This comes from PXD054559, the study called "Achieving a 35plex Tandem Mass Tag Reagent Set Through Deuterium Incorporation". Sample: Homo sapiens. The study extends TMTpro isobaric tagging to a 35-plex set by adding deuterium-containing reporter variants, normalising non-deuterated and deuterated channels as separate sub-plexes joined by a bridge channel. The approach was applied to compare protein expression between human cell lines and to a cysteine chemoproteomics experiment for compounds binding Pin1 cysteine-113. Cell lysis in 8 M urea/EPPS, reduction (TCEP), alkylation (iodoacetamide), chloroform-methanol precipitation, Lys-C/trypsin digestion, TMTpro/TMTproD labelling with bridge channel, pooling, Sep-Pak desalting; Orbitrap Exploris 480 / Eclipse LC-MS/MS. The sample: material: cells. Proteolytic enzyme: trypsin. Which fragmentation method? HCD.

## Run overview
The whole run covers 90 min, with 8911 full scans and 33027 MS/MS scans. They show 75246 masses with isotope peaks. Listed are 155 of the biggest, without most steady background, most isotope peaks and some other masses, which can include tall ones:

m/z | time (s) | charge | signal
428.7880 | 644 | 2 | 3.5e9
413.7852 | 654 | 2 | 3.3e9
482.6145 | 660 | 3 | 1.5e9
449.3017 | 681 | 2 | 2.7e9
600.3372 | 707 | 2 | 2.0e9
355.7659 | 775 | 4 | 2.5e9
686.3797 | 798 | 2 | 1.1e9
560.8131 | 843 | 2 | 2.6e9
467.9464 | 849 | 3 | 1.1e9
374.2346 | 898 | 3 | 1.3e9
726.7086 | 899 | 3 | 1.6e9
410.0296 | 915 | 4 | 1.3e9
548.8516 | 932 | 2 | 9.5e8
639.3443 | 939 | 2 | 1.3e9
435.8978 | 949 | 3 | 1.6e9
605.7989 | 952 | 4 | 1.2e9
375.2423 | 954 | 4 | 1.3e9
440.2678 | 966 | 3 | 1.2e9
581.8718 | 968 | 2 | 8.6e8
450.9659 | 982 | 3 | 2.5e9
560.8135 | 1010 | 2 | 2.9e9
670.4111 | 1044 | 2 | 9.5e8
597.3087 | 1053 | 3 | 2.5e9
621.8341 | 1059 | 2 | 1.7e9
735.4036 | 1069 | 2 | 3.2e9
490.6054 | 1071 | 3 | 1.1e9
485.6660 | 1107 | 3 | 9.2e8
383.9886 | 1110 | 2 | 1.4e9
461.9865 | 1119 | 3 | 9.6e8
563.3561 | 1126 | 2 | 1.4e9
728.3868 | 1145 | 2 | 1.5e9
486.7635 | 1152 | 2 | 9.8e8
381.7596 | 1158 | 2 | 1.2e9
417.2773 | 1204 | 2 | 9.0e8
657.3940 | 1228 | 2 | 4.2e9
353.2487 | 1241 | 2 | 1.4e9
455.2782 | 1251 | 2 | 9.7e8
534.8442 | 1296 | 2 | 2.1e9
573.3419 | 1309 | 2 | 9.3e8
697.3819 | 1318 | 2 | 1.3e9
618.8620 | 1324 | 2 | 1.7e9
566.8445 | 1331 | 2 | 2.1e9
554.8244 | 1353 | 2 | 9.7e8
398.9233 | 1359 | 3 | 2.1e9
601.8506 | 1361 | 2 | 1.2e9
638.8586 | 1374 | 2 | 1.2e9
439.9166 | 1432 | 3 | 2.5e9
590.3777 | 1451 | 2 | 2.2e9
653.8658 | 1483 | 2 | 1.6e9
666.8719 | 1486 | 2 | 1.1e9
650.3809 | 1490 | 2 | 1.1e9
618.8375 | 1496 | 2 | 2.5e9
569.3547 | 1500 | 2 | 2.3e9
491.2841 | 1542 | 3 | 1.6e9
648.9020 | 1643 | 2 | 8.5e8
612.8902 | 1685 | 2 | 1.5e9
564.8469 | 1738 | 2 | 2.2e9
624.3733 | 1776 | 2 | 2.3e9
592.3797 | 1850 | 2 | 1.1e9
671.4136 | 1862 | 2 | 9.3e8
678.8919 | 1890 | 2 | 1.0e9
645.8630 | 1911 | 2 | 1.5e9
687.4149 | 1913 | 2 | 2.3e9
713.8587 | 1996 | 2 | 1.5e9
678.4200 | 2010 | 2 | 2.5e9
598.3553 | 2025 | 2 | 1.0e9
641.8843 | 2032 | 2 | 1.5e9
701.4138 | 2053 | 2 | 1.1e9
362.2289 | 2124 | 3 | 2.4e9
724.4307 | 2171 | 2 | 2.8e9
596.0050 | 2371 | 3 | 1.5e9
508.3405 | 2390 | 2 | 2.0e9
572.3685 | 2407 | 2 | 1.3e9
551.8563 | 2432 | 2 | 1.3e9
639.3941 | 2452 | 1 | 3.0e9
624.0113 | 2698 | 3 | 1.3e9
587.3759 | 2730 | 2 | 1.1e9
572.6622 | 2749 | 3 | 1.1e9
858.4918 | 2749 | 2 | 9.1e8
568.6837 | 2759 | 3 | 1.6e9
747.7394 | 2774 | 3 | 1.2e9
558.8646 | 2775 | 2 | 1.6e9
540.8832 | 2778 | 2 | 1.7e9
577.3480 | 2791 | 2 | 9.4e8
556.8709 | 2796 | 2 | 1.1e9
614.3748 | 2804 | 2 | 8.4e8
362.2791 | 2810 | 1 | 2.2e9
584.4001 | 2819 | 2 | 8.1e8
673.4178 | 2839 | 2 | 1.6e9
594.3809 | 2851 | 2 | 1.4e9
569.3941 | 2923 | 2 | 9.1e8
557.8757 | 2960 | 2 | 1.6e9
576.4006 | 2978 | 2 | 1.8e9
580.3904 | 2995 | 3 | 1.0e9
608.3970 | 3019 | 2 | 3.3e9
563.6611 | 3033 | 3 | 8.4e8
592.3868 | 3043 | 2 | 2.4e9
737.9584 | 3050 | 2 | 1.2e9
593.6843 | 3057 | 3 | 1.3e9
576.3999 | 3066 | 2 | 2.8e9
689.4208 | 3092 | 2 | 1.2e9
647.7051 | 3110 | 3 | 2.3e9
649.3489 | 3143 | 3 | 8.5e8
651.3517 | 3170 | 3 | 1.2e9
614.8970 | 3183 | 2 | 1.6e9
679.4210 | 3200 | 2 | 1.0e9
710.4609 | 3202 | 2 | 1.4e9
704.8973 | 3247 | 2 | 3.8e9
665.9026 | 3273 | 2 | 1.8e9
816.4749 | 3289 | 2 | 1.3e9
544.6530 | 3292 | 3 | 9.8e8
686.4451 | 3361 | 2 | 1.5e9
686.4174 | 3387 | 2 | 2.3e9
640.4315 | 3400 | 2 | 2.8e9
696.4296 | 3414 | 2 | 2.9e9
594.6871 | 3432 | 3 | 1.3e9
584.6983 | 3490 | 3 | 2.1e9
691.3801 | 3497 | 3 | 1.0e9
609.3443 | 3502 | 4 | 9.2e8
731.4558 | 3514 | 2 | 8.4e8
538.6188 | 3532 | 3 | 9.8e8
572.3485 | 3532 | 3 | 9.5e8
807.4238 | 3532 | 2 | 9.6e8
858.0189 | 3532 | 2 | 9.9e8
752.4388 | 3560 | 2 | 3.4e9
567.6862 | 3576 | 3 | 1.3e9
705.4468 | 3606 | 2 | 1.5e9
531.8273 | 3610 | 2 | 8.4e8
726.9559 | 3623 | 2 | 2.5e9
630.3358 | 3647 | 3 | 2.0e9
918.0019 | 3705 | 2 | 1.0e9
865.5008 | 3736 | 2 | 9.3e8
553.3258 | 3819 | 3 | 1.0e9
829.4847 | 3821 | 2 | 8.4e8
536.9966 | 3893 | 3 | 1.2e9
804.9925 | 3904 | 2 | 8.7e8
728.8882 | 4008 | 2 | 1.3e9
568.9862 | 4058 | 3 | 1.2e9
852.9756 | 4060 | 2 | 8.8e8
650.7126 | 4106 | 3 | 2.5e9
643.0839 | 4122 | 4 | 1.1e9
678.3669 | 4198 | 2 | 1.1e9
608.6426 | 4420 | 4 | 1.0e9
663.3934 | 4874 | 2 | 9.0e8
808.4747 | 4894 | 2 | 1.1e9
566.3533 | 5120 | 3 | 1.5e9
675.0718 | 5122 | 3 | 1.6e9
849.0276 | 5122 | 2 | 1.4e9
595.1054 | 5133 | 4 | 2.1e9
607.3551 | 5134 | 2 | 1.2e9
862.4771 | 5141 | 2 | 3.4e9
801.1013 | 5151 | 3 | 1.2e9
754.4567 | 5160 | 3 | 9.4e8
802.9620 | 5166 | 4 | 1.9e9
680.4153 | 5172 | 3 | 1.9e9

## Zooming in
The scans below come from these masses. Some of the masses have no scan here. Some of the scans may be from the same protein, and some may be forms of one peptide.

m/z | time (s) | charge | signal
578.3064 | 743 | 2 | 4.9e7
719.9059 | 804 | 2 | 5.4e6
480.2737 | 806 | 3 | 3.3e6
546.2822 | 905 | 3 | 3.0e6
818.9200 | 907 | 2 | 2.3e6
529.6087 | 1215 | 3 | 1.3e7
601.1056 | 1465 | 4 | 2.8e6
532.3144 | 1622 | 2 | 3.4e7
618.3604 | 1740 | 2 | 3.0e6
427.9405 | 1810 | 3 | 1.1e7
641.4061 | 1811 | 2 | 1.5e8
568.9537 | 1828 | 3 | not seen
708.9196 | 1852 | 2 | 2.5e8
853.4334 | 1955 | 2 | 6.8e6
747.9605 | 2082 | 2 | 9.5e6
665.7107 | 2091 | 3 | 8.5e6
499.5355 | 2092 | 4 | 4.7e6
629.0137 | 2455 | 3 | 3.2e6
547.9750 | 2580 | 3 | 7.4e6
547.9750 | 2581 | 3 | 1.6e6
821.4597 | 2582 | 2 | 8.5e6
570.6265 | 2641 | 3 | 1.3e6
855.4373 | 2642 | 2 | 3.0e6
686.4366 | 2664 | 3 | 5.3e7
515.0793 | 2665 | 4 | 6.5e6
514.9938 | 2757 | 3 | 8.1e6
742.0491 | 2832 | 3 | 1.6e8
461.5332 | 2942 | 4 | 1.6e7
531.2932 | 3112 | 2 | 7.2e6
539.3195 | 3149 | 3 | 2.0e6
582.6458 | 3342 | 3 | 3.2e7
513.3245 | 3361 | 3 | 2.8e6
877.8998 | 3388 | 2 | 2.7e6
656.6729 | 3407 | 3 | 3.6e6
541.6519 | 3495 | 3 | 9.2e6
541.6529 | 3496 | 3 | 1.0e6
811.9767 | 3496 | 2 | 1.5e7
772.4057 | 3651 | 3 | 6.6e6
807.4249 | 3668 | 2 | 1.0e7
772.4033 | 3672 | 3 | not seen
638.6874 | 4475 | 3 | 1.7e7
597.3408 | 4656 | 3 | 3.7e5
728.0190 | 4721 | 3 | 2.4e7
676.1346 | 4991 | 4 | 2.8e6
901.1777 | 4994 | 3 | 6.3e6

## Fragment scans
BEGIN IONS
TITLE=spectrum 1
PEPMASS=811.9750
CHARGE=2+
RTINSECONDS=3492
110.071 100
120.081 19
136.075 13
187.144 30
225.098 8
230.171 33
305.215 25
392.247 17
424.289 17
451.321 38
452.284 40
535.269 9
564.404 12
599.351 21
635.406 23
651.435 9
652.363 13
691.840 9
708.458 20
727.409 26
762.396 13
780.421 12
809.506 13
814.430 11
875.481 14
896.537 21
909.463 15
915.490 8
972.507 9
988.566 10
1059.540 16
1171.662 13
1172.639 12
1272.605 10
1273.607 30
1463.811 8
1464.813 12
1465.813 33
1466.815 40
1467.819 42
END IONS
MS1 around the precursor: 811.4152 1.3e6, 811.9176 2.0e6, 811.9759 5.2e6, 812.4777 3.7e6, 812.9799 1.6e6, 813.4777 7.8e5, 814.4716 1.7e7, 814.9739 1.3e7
Proposed peptide: [TMTpro]-FFQSTGSLK[TMTpro]
P(correct): 99%
Annotated peaks:
451.321 y1 +K[TMTpro]
564.404 y2 +L
651.435 y3 +S
708.458 y4 +G
809.506 y5 +T
896.537 y6 +S
1171.662 y8 +FQ
452.284 b1 +[TMTpro]-F
599.351 b2 +F
727.409 b3 +Q
915.490 b5 +ST
972.507 b6 +G
1059.540 b7 +S
424.289 a1
120.081 Imm-F
305.215 intact tag
Likely also present: [TMTpro]-DDINLLPSK[TMTpro] (2+, m/z 811.98): b2 535.269, y3 635.406, b4 762.396, b5 875.481, b6 988.566

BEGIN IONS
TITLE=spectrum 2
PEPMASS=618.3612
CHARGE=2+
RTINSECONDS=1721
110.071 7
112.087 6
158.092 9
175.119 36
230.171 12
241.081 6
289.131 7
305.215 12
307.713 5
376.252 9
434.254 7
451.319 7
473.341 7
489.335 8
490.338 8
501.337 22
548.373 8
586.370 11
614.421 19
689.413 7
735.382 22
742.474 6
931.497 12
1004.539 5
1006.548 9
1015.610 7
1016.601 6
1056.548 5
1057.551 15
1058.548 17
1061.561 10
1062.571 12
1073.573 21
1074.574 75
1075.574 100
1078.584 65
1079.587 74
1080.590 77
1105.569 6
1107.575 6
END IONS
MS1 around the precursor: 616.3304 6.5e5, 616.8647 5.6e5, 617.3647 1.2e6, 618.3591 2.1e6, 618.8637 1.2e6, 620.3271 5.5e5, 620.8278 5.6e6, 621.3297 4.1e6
Proposed peptide: [TMTpro]-PVLQSTMR
P(correct): 98%
Annotated peaks:
175.119 y1 +R
735.382 y6
501.337 b2 +[TMTpro]-PV
614.421 b3 +L
742.474 b4 +Q
158.092 y1-NH3
289.131 y2-NH3
473.341 a2
112.087 Imm-R-NH3
305.215 intact tag

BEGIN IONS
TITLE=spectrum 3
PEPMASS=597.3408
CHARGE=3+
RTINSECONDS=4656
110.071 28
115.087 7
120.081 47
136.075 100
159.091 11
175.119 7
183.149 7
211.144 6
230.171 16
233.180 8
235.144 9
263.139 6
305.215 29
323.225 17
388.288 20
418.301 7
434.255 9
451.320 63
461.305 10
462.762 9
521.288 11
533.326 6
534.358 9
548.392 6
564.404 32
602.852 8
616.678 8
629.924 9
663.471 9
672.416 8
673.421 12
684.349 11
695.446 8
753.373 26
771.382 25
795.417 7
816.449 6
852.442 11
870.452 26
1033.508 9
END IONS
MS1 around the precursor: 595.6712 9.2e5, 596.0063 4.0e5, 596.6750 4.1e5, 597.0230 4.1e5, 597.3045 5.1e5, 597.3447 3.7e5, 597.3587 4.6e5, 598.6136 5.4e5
Proposed peptide: unassigned

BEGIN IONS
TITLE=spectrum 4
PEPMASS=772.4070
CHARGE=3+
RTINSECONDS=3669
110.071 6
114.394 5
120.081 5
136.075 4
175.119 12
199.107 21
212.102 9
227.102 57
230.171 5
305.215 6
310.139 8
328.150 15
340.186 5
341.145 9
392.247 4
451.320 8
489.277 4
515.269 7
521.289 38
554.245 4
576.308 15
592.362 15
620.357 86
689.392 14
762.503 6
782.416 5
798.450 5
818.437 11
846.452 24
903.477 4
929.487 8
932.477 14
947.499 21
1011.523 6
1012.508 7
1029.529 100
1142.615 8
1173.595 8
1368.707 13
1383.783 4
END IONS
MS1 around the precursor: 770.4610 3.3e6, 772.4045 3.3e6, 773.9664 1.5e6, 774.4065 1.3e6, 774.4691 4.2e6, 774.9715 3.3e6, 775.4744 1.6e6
Proposed peptide: [TMTpro]-SEVPETPEIPNELSSNIR
P(correct): 99%
Annotated peaks:
175.119 y1 +R
489.277 y4 +SNI
576.308 y5 +S
689.392 y6 +L
818.437 y7 +E
932.477 y8 +N
1029.529 y9 +P
515.269 y9++
1142.615 y10 +I
1368.707 y12 +PE
392.247 b1 +[TMTpro]-S
521.289 b2 +E
620.357 b3 +V
846.452 b5 +PE
947.499 b6 +T
1173.595 b8 +PE
1011.523 y9-H2O
1012.508 y9-NH3
929.487 b6-H2O
592.362 a3
199.107 int. TP
212.102 int. PN
227.102 int. PE
310.139 int. PET-H2O
328.150 int. PET
340.186 int. PEI
341.145 int. PNE
554.245 int. PETPE
305.215 intact tag

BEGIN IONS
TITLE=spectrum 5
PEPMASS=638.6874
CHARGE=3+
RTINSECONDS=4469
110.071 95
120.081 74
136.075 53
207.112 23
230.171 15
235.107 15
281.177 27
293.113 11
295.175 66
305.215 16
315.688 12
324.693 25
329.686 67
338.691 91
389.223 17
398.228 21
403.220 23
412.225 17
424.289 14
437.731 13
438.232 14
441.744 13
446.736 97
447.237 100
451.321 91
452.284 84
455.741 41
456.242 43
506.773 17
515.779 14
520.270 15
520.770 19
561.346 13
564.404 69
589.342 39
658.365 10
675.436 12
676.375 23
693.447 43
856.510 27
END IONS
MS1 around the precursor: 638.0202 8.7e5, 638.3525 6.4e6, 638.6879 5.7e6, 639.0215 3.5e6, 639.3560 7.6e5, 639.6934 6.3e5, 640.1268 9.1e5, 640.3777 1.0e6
Proposed peptide: [TMTpro]-FHSFSFYELK[TMTpro] with an M+1 precursor
P(correct): 99%
Annotated peaks:
451.321 y1 +K[TMTpro]
564.404 y2 +L
693.447 y3 +E
856.510 y4 +Y
452.284 b1 +[TMTpro]-F
589.342 b2 +H
295.175 b2++
676.375 b3 +S
338.691 b3++
412.225 b4++ +F
455.741 b5++ +S
675.436 y3-H2O
658.365 b3-H2O
329.686 b3-H2O++
403.220 b4-H2O++
446.736 b5-H2O++
520.270 b6-H2O++
424.289 a1
561.346 a2
207.112 int. SF-CO
235.107 int. SF
293.113 int. YE
110.071 Imm-H
120.081 Imm-F
136.075 Imm-Y
305.215 intact tag
447.237 b5-H2O++ isotope
456.242 b5++ isotope
520.770 b6-H2O++ isotope

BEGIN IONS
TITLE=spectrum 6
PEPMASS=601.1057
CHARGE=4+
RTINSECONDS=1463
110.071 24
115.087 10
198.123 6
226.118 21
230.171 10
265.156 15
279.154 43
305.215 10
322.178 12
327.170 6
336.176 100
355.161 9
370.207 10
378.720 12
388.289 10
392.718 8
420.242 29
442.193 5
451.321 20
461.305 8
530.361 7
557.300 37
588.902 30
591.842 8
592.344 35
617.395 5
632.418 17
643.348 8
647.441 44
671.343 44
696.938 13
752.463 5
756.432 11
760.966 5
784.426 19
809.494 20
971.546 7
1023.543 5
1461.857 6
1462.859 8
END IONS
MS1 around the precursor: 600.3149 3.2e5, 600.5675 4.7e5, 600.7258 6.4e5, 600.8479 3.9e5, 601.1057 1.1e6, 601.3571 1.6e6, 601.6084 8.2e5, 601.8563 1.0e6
Proposed peptide: [TMTpro]-DHNIPQESPK[TMTpro]PVK[TMTpro]
P(correct): 99%
Annotated peaks:
451.321 y1 +K[TMTpro]
647.441 y3 +PV
588.902 y5++ +PK[TMTpro]
632.418 y6++ +S
696.938 y7++ +E
760.966 y8++ +Q
809.494 y9++ +P
420.242 b1 +[TMTpro]-D
557.300 b2 +H
279.154 b2++
671.343 b3 +N
336.176 b3++
784.426 b4 +I
392.718 b4++
327.170 b3-H2O++
643.348 a3
756.432 a4
198.123 int. PQ-CO
226.118 int. PQ
355.161 int. PQE
442.193 int. PQES
530.361 int. PK[TMTpro]
617.395 int. SPK[TMTpro]
971.546 int. PQESPK[TMTpro]
110.071 Imm-H
305.215 intact tag

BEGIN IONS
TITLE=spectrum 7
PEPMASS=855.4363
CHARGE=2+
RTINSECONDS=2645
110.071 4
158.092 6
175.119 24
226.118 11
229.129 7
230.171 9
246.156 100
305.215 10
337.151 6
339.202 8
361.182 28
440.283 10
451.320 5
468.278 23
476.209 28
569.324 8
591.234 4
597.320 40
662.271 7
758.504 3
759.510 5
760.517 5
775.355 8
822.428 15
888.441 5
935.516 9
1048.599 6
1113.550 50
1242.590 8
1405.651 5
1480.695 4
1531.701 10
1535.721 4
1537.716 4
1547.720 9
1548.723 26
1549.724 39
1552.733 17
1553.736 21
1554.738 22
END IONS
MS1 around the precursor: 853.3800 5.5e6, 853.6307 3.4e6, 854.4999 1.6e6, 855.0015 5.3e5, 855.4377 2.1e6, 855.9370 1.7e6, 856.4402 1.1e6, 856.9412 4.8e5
Proposed peptide: [TMTpro]-YEPQLLADDDAR
P(correct): 99%
Annotated peaks:
175.119 y1 +R
246.156 y2 +A
361.182 y3 +D
476.209 y4 +D
591.234 y5 +D
662.271 y6 +A
775.355 y7 +L
888.441 y8 +L
1113.550 y10 +PQ
1242.590 y11 +E
468.278 b1 +[TMTpro]-Y
597.320 b2 +E
822.428 b4 +PQ
935.516 b5 +L
1048.599 b6 +L
158.092 y1-NH3
229.129 y2-NH3
440.283 a1
569.324 a2
226.118 int. PQ
339.202 int. PQL
305.215 intact tag

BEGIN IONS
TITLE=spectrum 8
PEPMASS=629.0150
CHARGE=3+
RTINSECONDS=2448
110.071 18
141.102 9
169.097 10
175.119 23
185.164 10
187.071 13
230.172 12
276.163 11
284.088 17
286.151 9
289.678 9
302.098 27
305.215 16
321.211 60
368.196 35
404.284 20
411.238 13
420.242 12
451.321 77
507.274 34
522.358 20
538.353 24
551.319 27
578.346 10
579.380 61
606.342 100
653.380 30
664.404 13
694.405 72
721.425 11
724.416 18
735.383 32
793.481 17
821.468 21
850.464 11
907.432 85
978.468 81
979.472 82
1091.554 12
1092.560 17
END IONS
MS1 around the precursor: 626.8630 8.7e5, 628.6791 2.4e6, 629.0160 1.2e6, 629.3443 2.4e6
Proposed peptide: [TMTpro]-AIHEVFEVGVTSHR
P(correct): 35%
Could also be: [TMTpro]-SK[TMTpro]AEMRHTC[Carbamidomethyl]R with an M+1 precursor, 10%
Different peptides fit this precursor.
Annotated peaks, taking the likeliest candidate:
175.119 y1 +R
606.342 b8-H2O++
110.071 Imm-H
305.215 intact tag

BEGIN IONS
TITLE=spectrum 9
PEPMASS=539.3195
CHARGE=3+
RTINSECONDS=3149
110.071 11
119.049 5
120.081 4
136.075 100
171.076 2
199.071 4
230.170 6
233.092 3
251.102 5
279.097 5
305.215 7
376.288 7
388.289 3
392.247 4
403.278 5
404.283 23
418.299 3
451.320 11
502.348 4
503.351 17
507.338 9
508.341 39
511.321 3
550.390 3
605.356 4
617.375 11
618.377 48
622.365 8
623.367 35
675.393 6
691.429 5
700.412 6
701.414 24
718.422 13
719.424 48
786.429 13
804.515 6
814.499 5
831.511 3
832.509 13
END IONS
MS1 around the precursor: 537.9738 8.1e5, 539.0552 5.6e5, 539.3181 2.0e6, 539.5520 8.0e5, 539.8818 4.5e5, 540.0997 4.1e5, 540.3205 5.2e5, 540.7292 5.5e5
Proposed peptide: unassigned

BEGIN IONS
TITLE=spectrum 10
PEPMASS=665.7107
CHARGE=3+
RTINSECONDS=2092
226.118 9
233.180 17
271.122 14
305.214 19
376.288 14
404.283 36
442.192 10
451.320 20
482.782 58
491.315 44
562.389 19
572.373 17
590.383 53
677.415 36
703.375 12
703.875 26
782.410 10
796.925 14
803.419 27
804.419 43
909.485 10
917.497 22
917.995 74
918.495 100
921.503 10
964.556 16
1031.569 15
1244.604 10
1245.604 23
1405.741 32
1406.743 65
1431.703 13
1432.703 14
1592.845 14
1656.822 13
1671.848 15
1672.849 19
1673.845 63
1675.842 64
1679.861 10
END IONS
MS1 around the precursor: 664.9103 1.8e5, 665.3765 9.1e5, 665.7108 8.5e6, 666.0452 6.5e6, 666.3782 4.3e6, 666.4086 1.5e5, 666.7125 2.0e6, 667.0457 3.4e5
Proposed peptide: [TMTpro]-VSVPQTDMRPEK[TMTpro]
P(correct): 99%
Annotated peaks:
451.320 y1 +K[TMTpro]
677.415 y3 +PE
964.556 y5 +MR
482.782 y5++
1405.741 y9
703.375 y9++
404.283 b1 +[TMTpro]-V
491.315 b2 +S
590.383 b3 +V
1031.569 b7
572.373 b3-H2O
376.288 a1
562.389 a3
442.192 int. PQTD
305.214 intact tag

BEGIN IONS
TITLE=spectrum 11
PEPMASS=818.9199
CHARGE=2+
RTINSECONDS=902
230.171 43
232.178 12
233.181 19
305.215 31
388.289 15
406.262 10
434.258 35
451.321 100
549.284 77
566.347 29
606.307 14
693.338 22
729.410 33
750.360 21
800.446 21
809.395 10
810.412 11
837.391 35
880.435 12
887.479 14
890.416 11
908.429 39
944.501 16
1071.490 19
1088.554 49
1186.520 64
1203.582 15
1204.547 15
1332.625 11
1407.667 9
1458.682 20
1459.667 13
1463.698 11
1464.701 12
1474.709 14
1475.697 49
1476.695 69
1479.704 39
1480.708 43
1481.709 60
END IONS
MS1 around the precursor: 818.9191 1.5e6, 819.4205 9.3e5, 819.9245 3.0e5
Proposed peptide: [TMTpro]-EDGSGSAYDK[TMTpro]
P(correct): 99%
Annotated peaks:
451.321 y1 +K[TMTpro]
566.347 y2 +D
729.410 y3 +Y
800.446 y4 +A
887.479 y5 +S
944.501 y6 +G
1088.554 y8 +GS
1203.582 y9 +D
434.258 b1 +[TMTpro]-E
549.284 b2 +D
606.307 b3 +G
693.338 b4 +S
750.360 b5 +G
837.391 b6 +S
908.429 b7 +A
1071.490 b8 +Y
1186.520 b9 +D
890.416 b7-H2O
406.262 a1
809.395 a6
880.435 a7
810.412 p-NH3++
305.215 intact tag

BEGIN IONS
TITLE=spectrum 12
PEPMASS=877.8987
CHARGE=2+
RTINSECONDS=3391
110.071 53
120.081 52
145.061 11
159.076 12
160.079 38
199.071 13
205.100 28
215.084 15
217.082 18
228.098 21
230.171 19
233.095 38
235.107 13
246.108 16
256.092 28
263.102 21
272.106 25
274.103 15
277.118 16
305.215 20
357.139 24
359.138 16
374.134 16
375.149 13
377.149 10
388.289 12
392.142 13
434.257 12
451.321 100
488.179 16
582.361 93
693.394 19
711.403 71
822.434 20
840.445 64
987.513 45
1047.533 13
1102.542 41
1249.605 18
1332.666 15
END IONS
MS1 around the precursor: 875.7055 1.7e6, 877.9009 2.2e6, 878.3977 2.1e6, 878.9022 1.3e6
Proposed peptide: MTGSEFDFEEMK[TMTpro]
P(correct): 99%
Annotated peaks:
451.321 y1 +K[TMTpro]
582.361 y2 +M
711.403 y3 +E
840.445 y4 +E
987.513 y5 +F
1102.542 y6 +D
1249.605 y7 +F
233.095 b2 +MT
377.149 b4 +GS
693.394 y3-H2O
822.434 y4-H2O
215.084 b2-H2O
272.106 b3-H2O
359.138 b4-H2O
488.179 b5-H2O
205.100 a2
145.061 int. GS
159.076 int. TG
199.071 int. SE-H2O
217.082 int. SE
228.098 int. TGS-H2O
235.107 int. FD-CO
246.108 int. TGS
256.092 int. GSE-H2O
263.102 int. FD
274.103 int. GSE
277.118 int. EF
374.134 int. EFD-H2O
375.149 int. TGSE
392.142 int. EFD
120.081 Imm-F
305.215 intact tag

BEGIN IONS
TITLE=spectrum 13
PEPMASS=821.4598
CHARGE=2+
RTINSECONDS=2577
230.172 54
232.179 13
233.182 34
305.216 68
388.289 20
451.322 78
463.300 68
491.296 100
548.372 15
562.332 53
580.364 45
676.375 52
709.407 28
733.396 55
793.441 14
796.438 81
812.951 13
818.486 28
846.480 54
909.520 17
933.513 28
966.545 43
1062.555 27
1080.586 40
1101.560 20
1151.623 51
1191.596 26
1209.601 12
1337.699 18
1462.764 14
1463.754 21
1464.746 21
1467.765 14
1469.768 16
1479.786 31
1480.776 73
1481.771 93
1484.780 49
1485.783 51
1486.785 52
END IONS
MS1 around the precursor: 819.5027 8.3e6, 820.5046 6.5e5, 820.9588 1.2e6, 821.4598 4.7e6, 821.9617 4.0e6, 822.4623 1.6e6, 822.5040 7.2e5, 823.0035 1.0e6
Proposed peptide: [TMTpro]-WANGLSEEK[TMTpro]
P(correct): 99%
Annotated peaks:
451.322 y1 +K[TMTpro]
580.364 y2 +E
709.407 y3 +E
796.438 y4 +S
909.520 y5 +L
966.545 y6 +G
1080.586 y7 +N
1151.623 y8 +A
491.296 b1 +[TMTpro]-W
562.332 b2 +A
676.375 b3 +N
733.396 b4 +G
846.480 b5 +L
933.513 b6 +S
1062.555 b7 +E
1191.596 b8 +E
463.300 a1
818.486 a5
812.951 p-NH3++
305.216 intact tag

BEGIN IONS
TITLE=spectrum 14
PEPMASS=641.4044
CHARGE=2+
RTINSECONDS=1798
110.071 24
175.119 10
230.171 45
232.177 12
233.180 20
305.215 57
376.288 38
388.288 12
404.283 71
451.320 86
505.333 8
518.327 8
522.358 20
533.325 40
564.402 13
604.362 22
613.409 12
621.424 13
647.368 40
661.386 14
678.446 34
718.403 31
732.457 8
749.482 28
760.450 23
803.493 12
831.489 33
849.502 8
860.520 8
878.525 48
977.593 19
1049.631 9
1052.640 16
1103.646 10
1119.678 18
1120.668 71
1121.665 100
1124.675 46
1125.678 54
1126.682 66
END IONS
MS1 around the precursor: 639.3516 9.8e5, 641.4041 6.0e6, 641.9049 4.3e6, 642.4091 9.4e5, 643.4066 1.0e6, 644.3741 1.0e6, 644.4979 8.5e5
Proposed peptide: [TMTpro]-VEAGGLK[TMTpro]
P(correct): 99%
Annotated peaks:
451.320 y1 +K[TMTpro]
564.402 y2 +L
621.424 y3 +G
678.446 y4 +G
749.482 y5 +A
878.525 y6 +E
404.283 b1 +[TMTpro]-V
533.325 b2 +E
604.362 b3 +A
661.386 b4 +G
718.403 b5 +G
831.489 b6 +L
732.457 y5-NH3
860.520 y6-H2O
376.288 a1
505.333 a2
803.493 a6
305.215 intact tag

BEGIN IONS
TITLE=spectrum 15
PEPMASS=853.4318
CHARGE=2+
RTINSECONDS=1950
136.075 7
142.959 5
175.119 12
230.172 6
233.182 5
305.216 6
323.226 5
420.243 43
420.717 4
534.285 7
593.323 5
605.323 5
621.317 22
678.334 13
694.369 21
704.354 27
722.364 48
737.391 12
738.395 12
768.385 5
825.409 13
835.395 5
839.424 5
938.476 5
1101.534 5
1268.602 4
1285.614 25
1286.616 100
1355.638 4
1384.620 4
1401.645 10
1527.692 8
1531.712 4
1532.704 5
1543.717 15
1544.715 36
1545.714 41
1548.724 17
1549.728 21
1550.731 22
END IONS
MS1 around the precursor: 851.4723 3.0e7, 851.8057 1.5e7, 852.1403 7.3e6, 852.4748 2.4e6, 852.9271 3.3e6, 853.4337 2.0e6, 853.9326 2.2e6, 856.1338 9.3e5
Proposed peptide: [TMTpro]-N[Deamidated]GQYAEASALYGR with an M+1 precursor
P(correct): 40%
Annotated peaks:
175.119 y1 +R
737.391 y7
1285.614 y12
420.243 b1 +[TMTpro]-N[Deamidated]
605.323 b3 +GQ
768.385 b4 +Y
839.424 b5 +A
1268.602 y12-NH3
136.075 Imm-Y
305.216 intact tag
738.395 y7 isotope
1286.616 y12 isotope

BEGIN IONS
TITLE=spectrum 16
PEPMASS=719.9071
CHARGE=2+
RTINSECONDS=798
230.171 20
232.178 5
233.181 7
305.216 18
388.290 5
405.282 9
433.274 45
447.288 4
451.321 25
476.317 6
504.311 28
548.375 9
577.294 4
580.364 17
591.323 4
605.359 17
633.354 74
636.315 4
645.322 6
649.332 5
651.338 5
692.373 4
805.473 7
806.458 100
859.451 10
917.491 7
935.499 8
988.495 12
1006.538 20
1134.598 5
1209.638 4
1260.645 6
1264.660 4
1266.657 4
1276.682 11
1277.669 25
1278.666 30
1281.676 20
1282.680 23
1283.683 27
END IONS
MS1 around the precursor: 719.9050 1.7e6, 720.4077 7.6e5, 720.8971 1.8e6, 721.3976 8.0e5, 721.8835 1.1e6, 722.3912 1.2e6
Proposed peptide: [TMTpro]-QAEPEEK[TMTpro]
P(correct): 99%
Annotated peaks:
451.321 y1 +K[TMTpro]
580.364 y2 +E
806.458 y4 +PE
935.499 y5 +E
1006.538 y6 +A
433.274 b1 +[TMTpro]-Q
504.311 b2 +A
633.354 b3 +E
859.451 b5 +PE
988.495 b6 +E
917.491 y5-H2O
405.282 a1
476.317 a2
605.359 a3
305.216 intact tag

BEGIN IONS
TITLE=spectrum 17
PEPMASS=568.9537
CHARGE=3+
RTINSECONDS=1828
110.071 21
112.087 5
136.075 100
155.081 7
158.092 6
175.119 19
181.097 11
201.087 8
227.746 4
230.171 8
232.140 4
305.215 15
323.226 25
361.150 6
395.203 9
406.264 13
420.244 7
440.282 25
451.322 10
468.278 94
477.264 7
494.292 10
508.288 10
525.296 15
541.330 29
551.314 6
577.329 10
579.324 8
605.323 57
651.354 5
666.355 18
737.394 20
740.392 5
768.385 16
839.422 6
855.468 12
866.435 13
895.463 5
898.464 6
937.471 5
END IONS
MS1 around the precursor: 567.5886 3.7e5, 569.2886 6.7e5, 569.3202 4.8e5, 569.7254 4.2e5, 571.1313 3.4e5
Proposed peptide: [TMTpro]-N[Deamidated]GQYAEASALYGR
P(correct): 99%
Annotated peaks:
175.119 y1 +R
232.140 y2 +G
395.203 y3 +Y
508.288 y4 +L
579.324 y5 +A
666.355 y6 +S
737.394 y7 +A
866.435 y8 +E
937.471 y9 +A
420.244 b1 +[TMTpro]-N[Deamidated]
477.264 b2 +G
605.323 b3 +Q
768.385 b4 +Y
839.422 b5 +A
158.092 y1-NH3
577.329 a3
740.392 a4
201.087 int. AE
112.087 Imm-R-NH3
136.075 Imm-Y
305.215 intact tag

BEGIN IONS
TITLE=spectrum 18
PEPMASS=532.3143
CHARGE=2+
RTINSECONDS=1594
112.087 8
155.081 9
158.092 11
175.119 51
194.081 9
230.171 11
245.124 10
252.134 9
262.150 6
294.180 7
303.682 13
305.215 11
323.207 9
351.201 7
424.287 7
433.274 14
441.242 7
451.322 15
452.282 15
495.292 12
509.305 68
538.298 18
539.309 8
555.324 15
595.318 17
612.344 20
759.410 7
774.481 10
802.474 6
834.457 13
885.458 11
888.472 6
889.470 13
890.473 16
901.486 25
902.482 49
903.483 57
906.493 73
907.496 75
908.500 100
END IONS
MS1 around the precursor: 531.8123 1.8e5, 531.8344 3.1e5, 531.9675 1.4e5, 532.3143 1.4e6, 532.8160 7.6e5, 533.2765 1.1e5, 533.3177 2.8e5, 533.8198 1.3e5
Proposed peptide: [TMTpro]-FGPPVSR
P(correct): 98%
Annotated peaks:
175.119 y1 +R
262.150 y2 +S
555.324 y5 +PPV
612.344 y6 +G
452.282 b1 +[TMTpro]-F
509.305 b2 +G
802.474 b5 +PPV
158.092 y1-NH3
245.124 y2-NH3
441.242 y4-NH3
538.298 y5-NH3
595.318 y6-NH3
424.287 a1
774.481 a5
252.134 int. GPP
294.180 int. PPV
351.201 int. GPPV
112.087 Imm-R-NH3
305.215 intact tag

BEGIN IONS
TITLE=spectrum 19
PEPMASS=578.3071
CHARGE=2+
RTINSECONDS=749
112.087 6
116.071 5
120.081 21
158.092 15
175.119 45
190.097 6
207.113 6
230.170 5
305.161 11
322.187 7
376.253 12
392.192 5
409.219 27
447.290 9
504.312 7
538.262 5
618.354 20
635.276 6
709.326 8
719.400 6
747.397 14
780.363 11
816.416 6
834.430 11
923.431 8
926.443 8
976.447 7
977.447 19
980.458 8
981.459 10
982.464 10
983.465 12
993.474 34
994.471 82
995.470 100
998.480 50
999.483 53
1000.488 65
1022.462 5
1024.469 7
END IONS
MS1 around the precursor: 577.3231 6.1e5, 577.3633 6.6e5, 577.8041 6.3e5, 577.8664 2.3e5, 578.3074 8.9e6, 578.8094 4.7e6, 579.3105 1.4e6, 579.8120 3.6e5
Proposed peptide: [TMTpro]-AAGNESFR
P(correct): 99%
Annotated peaks:
175.119 y1 +R
322.187 y2 +F
409.219 y3 +S
538.262 y4 +E
709.326 y6 +GN
780.363 y7 +A
376.253 b1 +[TMTpro]-A
447.290 b2 +A
504.312 b3 +G
618.354 b4 +N
747.397 b5 +E
834.430 b6 +S
158.092 y1-NH3
305.161 y2-NH3
392.192 y3-NH3
635.276 y5-NH3
816.416 b6-H2O
719.400 a5
112.087 Imm-R-NH3
120.081 Imm-F

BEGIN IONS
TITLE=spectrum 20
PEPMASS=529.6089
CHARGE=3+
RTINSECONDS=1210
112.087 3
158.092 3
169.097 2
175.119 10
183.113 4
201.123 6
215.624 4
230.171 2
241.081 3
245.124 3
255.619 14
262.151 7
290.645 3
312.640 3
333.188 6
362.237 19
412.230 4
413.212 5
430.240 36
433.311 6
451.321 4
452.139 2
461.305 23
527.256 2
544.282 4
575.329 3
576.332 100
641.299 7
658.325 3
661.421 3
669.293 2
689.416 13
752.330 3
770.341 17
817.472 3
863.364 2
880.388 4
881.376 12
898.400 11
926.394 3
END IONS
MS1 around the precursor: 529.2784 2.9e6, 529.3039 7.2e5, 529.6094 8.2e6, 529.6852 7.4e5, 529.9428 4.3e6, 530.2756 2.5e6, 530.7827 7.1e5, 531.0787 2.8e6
Proposed peptide: [TMTpro]-GVDLQEN[Ammonia-loss]NPASR
P(correct): 60%
Annotated peaks:
175.119 y1 +R
262.151 y2 +S
333.188 y3 +A
430.240 y4 +P
215.624 y4++
544.282 y5 +N
641.299 y6 +N[Ammonia-loss]
770.341 y7 +E
898.400 y8 +Q
362.237 b1 +[TMTpro]-G
461.305 b2 +V
576.332 b3 +D
689.416 b4 +L
817.472 b5 +Q
158.092 y1-NH3
245.124 y2-NH3
412.230 y4-H2O
413.212 y4-NH3
527.256 y5-NH3
312.640 y6-NH3++
752.330 y7-H2O
880.388 y8-H2O
881.376 y8-NH3
433.311 a2
661.421 a4
169.097 int. PA
112.087 Imm-R-NH3

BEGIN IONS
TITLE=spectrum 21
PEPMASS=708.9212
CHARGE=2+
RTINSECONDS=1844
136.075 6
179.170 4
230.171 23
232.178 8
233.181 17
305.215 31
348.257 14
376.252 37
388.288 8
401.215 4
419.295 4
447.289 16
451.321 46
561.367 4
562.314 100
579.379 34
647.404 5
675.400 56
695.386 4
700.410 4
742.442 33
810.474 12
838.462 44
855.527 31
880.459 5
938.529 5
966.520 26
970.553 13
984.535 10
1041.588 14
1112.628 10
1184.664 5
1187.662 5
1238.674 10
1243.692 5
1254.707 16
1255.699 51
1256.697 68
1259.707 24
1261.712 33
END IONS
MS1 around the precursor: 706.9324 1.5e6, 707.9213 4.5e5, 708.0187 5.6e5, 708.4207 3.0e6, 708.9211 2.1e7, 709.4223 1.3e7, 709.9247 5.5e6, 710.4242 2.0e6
Proposed peptide: [TMTpro]-AADLYQK[TMTpro]
P(correct): 50%
Could also be: [TMTpro]-ADALYQK[TMTpro], 25%
These differ by one swap of neighbours.
Annotated peaks, taking the likeliest candidate:
451.321 y1 +K[TMTpro]
579.379 y2 +Q
742.442 y3 +Y
855.527 y4 +L
970.553 y5 +D
1041.588 y6 +A
376.252 b1 +[TMTpro]-A
447.289 b2 +A
562.314 b3 +D
675.400 b4 +L
838.462 b5 +Y
966.520 b6 +Q
561.367 y2-H2O
348.257 a1
419.295 a2
647.404 a4
810.474 a5
938.529 a6
700.410 p-NH3++
136.075 Imm-Y
305.215 intact tag

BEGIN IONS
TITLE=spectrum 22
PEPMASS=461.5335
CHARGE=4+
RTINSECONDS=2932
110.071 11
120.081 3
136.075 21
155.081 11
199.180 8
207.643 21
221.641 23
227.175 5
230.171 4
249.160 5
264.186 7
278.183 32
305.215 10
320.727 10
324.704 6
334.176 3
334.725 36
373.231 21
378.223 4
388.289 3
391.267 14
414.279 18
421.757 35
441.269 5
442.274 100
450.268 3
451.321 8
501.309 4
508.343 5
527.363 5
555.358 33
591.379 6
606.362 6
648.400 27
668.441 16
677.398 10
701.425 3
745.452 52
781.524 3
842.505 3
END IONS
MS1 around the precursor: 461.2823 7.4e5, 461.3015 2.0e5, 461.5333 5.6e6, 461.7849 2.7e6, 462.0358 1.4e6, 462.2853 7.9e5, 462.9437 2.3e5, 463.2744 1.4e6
Proposed peptide: no peptide assigned

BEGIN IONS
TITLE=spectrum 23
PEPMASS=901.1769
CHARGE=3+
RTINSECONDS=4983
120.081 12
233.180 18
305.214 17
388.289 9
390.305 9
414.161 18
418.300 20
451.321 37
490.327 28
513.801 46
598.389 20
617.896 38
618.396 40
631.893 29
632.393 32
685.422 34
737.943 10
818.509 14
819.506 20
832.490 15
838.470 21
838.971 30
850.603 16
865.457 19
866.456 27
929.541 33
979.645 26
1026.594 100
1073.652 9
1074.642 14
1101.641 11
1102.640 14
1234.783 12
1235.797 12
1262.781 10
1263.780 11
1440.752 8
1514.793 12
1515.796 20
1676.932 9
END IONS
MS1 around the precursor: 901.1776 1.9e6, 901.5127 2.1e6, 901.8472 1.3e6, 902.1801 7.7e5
Proposed peptide: [TMTpro]-LK[TMTpro]EPWPNSDPPFSFK[TMTpro]
P(correct): 99%
Annotated peaks:
451.321 y1 +K[TMTpro]
598.389 y2 +F
685.422 y3 +S
832.490 y4 +F
929.541 y5 +P
1026.594 y6 +P
513.801 y6++
418.300 b1 +[TMTpro]-L
850.603 b2 +K[TMTpro]
979.645 b3 +E
490.327 b3++
1262.781 b5 +PW
631.893 b5++
838.470 b9++
390.305 a1
1234.783 a5
414.161 int. PNSD
120.081 Imm-F
305.214 intact tag
632.393 b5++ isotope
838.971 b9++ isotope
1235.797 a5 isotope
1263.780 b5 isotope

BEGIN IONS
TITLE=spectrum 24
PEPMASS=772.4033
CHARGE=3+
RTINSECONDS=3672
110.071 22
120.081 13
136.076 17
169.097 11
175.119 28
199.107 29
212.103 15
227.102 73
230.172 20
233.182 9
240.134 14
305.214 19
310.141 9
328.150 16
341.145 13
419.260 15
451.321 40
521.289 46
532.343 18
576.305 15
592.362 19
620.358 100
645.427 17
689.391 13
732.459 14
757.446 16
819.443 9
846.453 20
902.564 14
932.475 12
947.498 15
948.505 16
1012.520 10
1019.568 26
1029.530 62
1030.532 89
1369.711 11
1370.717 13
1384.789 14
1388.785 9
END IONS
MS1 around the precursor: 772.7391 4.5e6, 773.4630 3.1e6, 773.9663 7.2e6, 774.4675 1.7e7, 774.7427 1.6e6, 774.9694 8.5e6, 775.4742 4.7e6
Same precursor as scan 4 and at about the same time. Shared peaks include that scan's b3, b5, b6, y1, y5, y6, y8 and y9.
Proposed peptide: [TMTpro]-SEVPETPEIPNELSSNIR
P(correct): 99%
Annotated peaks:
175.119 y1 +R
576.305 y5
689.391 y6 +L
932.475 y8 +NE
1029.530 y9 +P
521.289 b2 +[TMTpro]-SE
620.358 b3 +V
846.453 b5 +PE
947.498 b6 +T
592.362 a3
310.141 int. PET-H2O
328.150 int. PET
341.145 int. PNE
305.214 intact tag
948.505 b6 isotope

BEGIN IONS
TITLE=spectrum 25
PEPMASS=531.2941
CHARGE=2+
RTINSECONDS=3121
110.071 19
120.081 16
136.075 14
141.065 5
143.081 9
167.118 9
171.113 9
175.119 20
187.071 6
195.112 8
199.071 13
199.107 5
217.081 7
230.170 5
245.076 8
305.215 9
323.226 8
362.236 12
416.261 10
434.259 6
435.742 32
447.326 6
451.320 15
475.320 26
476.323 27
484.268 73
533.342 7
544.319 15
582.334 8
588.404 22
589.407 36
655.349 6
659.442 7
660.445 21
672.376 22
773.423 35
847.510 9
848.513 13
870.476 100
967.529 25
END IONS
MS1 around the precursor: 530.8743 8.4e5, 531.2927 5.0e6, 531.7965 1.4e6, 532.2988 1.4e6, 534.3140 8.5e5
Proposed peptide: unassigned

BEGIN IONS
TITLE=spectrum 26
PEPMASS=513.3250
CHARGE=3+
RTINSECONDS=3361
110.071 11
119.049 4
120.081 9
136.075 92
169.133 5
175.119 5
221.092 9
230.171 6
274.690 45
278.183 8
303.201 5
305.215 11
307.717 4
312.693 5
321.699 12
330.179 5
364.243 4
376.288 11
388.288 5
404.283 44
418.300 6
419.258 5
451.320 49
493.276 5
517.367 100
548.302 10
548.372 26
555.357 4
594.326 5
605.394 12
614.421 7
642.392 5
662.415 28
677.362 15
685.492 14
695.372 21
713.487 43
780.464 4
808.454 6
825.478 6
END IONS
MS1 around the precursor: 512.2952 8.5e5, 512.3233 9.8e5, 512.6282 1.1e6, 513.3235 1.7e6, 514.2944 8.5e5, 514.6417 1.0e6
Proposed peptide: [TMTpro]-VLPVYGGPK[TMTpro]
P(correct): 99%
Annotated peaks:
451.320 y1 +K[TMTpro]
548.372 y2 +P
274.690 y2++
605.394 y3 +G
303.201 y3++
662.415 y4 +G
825.478 y5 +Y
404.283 b1 +[TMTpro]-V
517.367 b2 +L
614.421 b3 +P
713.487 b4 +V
808.454 y5-NH3
376.288 a1
685.492 a4
221.092 int. YG
136.075 Imm-Y
305.215 intact tag

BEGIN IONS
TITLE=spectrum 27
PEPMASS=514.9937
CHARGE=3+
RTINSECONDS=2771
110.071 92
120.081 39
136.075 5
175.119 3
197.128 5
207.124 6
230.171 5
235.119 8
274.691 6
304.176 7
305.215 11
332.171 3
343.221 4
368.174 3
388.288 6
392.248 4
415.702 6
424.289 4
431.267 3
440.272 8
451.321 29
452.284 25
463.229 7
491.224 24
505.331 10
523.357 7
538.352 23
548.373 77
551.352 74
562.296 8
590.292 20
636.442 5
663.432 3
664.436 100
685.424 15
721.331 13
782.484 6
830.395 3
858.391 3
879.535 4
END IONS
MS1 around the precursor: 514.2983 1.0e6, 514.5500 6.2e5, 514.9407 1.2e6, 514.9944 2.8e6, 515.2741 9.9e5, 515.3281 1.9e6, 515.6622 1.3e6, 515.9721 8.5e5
Proposed peptide: [TMTpro]-FVIPPHPK[TMTpro]
P(correct): 99%
Annotated peaks:
451.321 y1 +K[TMTpro]
548.373 y2 +P
274.691 y2++
685.424 y3 +H
343.221 y3++
782.484 y4 +P
879.535 y5 +P
440.272 y5++
452.284 b1 +[TMTpro]-F
551.352 b2 +V
664.436 b3 +I
424.289 a1
523.357 a2
636.442 a3
207.124 int. PH-CO
235.119 int. PH
332.171 int. PPH
110.071 Imm-H
120.081 Imm-F
305.215 intact tag

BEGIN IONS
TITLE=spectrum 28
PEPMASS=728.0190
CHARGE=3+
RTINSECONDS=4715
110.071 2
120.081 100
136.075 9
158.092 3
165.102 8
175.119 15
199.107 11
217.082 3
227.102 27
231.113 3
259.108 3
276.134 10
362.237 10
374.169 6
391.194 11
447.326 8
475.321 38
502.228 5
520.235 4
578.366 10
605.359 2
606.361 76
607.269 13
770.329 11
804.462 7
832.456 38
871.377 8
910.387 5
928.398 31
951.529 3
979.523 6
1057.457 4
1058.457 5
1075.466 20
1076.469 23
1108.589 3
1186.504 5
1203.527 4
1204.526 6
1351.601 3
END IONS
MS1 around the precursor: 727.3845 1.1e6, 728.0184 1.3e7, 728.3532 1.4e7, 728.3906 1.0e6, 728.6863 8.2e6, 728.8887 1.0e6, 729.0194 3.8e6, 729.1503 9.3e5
Proposed peptide: [TMTpro]-GLMPEFQFGTYSESER
P(correct): 99%
Annotated peaks:
175.119 y1 +R
391.194 y3 +SE
520.235 y4 +E
607.269 y5 +S
770.329 y6 +Y
871.377 y7 +T
928.398 y8 +G
1075.466 y9 +F
1203.527 y10 +Q
362.237 b1 +[TMTpro]-G
475.321 b2 +L
606.361 b3 +M
832.456 b5 +PE
979.523 b6 +F
158.092 y1-NH3
374.169 y3-NH3
502.228 y4-H2O
910.387 y8-H2O
1057.457 y9-H2O
1186.504 y10-NH3
447.326 a2
578.366 a3
804.462 a5
951.529 a6
199.107 int. PE-CO
217.082 int. SE
227.102 int. PE
276.134 int. FQ
120.081 Imm-F
136.075 Imm-Y
1058.457 y9-H2O isotope
1076.469 y9 isotope

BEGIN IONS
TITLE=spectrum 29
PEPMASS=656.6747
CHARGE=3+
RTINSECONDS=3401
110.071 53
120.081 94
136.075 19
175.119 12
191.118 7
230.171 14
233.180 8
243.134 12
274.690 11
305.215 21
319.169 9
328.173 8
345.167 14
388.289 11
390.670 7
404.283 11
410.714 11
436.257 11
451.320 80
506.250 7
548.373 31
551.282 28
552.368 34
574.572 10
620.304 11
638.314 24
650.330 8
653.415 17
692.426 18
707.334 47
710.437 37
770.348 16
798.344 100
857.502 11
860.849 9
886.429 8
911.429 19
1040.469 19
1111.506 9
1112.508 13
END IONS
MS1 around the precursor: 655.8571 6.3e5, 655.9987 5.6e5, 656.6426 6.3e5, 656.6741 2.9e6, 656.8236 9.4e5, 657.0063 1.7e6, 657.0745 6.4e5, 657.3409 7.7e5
Proposed peptide: [TMTpro]-MDSC[Carbamidomethyl]IEAFGTTK[TMTpro]
P(correct): 99%
Annotated peaks:
451.320 y1 +K[TMTpro]
552.368 y2 +T
653.415 y3 +T
710.437 y4 +G
857.502 y5 +F
436.257 b1 +[TMTpro]-M
551.282 b2 +D
638.314 b3 +S
798.344 b4 +C[Carbamidomethyl]
911.429 b5 +I
1040.469 b6 +E
1111.506 b7 +A
692.426 y4-H2O
620.304 b3-H2O
770.348 a4
243.134 int. IE
120.081 Imm-F
305.215 intact tag

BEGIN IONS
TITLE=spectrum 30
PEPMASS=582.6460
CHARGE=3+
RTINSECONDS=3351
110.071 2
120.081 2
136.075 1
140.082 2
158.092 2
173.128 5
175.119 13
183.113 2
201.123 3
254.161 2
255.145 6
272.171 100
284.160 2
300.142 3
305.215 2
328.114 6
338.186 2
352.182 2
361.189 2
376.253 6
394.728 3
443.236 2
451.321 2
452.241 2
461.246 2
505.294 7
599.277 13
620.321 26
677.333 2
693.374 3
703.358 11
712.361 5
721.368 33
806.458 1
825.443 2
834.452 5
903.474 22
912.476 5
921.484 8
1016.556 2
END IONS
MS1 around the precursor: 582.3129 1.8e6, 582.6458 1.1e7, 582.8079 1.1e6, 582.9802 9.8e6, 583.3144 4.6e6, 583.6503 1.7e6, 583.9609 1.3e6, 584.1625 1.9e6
Proposed peptide: [TMTpro]-AEDTISILPDDPR
P(correct): 99%
Annotated peaks:
175.119 y1 +R
272.171 y2 +P
599.277 y5 +PDD
300.142 y5++
712.361 y6 +L
825.443 y7 +I
912.476 y8 +S
376.253 b1 +[TMTpro]-A
505.294 b2 +E
620.321 b3 +D
721.368 b4 +T
834.452 b5 +I
921.484 b6 +S
158.092 y1-NH3
254.161 y2-H2O
255.145 y2-NH3
677.333 y12-NH3++
703.358 b4-H2O
903.474 b6-H2O
1016.556 b7-H2O
693.374 a4
806.458 a5
173.128 int. IS-CO
183.113 int. IS-H2O
201.123 int. IS
328.114 int. PDD
305.215 intact tag

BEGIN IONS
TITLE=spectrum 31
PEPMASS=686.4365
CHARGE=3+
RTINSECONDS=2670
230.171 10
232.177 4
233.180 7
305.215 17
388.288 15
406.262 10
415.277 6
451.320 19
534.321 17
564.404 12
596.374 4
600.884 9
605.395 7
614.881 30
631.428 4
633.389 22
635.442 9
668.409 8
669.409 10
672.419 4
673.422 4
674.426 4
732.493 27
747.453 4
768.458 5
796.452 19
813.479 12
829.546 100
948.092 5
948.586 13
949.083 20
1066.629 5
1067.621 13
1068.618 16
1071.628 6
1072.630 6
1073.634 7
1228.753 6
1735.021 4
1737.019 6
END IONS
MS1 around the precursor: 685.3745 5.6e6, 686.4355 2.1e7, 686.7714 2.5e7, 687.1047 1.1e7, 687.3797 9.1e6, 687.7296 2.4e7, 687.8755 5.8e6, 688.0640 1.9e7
Proposed peptide: [TMTpro]-TQVYK[TMTpro]PPALK[TMTpro]
P(correct): 99%
Annotated peaks:
451.320 y1 +K[TMTpro]
564.404 y2 +L
635.442 y3 +A
732.493 y4 +P
829.546 y5 +P
415.277 y5++
631.428 y6++ +K[TMTpro]
406.262 b1 +[TMTpro]-T
534.321 b2 +Q
633.389 b3 +V
796.452 b4 +Y
1228.753 b5 +K[TMTpro]
614.881 b5++
747.453 b8++ +PPA
605.395 a3
768.458 a4
596.374 int. YK[TMTpro]
305.215 intact tag

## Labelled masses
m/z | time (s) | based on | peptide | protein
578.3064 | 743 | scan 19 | [TMTpro]-AAGNESFR | TOMM34
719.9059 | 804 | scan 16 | [TMTpro]-QAEPEEK[TMTpro] | SCAF8
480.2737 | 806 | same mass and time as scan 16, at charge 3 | [TMTpro]-QAEPEEK[TMTpro] | SCAF8
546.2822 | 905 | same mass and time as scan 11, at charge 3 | [TMTpro]-EDGSGSAYDK[TMTpro] | RRAGC
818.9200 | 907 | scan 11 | [TMTpro]-EDGSGSAYDK[TMTpro] | RRAGC
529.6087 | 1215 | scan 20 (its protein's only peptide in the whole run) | [TMTpro]-GVDLQEN[Ammonia-loss]NPASR (uncertain) | RAB5C, if the peptide is right (rests on one peptide)
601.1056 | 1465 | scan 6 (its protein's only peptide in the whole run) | [TMTpro]-DHNIPQESPK[TMTpro]PVK[TMTpro] | MYH10 (or a close relative) (rests on one peptide)
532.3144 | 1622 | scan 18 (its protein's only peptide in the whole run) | [TMTpro]-FGPPVSR | LAGE3 (rests on one peptide)
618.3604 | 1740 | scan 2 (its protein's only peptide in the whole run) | [TMTpro]-PVLQSTMR | ATF6 (rests on one peptide)
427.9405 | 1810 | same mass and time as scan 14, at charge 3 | [TMTpro]-VEAGGLK[TMTpro] | SCYL1
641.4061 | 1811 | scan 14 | [TMTpro]-VEAGGLK[TMTpro] | SCYL1
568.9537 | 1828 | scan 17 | [TMTpro]-N[Deamidated]GQYAEASALYGR | TOMM34
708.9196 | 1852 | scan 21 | [TMTpro]-AADLYQK[TMTpro] (only a guess) | -
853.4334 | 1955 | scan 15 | [TMTpro]-N[Deamidated]GQYAEASALYGR with an M+1 precursor (only a guess) | TOMM34, if the peptide is right
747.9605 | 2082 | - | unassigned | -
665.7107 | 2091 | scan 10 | [TMTpro]-VSVPQTDMRPEK[TMTpro] | ITGB4
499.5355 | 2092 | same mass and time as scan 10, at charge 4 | [TMTpro]-VSVPQTDMRPEK[TMTpro] | ITGB4
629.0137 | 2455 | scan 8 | [TMTpro]-AIHEVFEVGVTSHR (only a guess) | RRAGC, if the peptide is right
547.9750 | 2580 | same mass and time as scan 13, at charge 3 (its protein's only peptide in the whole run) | [TMTpro]-WANGLSEEK[TMTpro] | TMEM161A (rests on one peptide)
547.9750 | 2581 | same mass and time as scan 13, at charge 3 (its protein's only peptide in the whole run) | [TMTpro]-WANGLSEEK[TMTpro] | TMEM161A (rests on one peptide)
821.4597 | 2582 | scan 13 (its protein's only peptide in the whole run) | [TMTpro]-WANGLSEEK[TMTpro] | TMEM161A (rests on one peptide)
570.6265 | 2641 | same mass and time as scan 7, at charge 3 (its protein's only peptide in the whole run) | [TMTpro]-YEPQLLADDDAR | C1orf43 (rests on one peptide)
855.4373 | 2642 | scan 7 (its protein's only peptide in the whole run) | [TMTpro]-YEPQLLADDDAR | C1orf43 (rests on one peptide)
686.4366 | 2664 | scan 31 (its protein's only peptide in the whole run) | [TMTpro]-TQVYK[TMTpro]PPALK[TMTpro] | ZC2HC1A (rests on one peptide)
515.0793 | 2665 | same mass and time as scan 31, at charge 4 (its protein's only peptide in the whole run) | [TMTpro]-TQVYK[TMTpro]PPALK[TMTpro] | ZC2HC1A (rests on one peptide)
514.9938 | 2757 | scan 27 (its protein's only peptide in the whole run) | [TMTpro]-FVIPPHPK[TMTpro] | NHSL3 (rests on one peptide)
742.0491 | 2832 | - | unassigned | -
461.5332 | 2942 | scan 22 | unassigned | -
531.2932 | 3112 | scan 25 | unassigned | -
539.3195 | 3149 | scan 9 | unassigned | -
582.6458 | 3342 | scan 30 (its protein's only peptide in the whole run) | [TMTpro]-AEDTISILPDDPR | CHURC1 (rests on one peptide)
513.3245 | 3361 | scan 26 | [TMTpro]-VLPVYGGPK[TMTpro] | SCAF8
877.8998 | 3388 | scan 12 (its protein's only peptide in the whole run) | MTGSEFDFEEMK[TMTpro] | GDI2 (rests on one peptide)
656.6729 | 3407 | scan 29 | [TMTpro]-MDSC[Carbamidomethyl]IEAFGTTK[TMTpro] | POLR1E
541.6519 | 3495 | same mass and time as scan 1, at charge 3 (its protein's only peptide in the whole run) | [TMTpro]-FFQSTGSLK[TMTpro] | MSH3 (rests on one peptide)
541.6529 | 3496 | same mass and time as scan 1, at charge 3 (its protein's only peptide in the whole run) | [TMTpro]-FFQSTGSLK[TMTpro] | MSH3 (rests on one peptide)
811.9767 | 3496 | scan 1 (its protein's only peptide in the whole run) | [TMTpro]-FFQSTGSLK[TMTpro] | MSH3 (rests on one peptide)
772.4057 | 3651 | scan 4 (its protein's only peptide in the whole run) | [TMTpro]-SEVPETPEIPNELSSNIR | TRAF3IP1 (rests on one peptide)
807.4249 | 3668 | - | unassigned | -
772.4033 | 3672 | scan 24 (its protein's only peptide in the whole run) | [TMTpro]-SEVPETPEIPNELSSNIR | TRAF3IP1 (rests on one peptide)
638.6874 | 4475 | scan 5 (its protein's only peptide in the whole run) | [TMTpro]-FHSFSFYELK[TMTpro] with an M+1 precursor | IRAK4 (rests on one peptide)
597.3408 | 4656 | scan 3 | unassigned | -
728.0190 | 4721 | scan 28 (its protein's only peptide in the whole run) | [TMTpro]-GLMPEFQFGTYSESER | CLPTM1L (rests on one peptide)
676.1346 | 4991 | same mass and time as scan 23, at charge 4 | [TMTpro]-LK[TMTpro]EPWPNSDPPFSFK[TMTpro] | ITGB4
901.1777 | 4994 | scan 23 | [TMTpro]-LK[TMTpro]EPWPNSDPPFSFK[TMTpro] | ITGB4

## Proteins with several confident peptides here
- Scans 10 and 23: 2 peptides of Integrin beta-4 (ITGB4, P16144). These scans cover residues 178-204 of its 1822 residues.
- Scans 16 and 26: 2 peptides of SR-related and CTD-associated factor 8 (SCAF8, Q9UPN6). These scans cover residues 763-769 and 1106-1114 of its 1271 residues.
- Scans 17 and 19: 2 peptides of Mitochondrial import receptor subunit TOM34 (TOMM34, Q15785). These scans cover residues 14-34 of its 309 residues. Scan 15 may belong here too.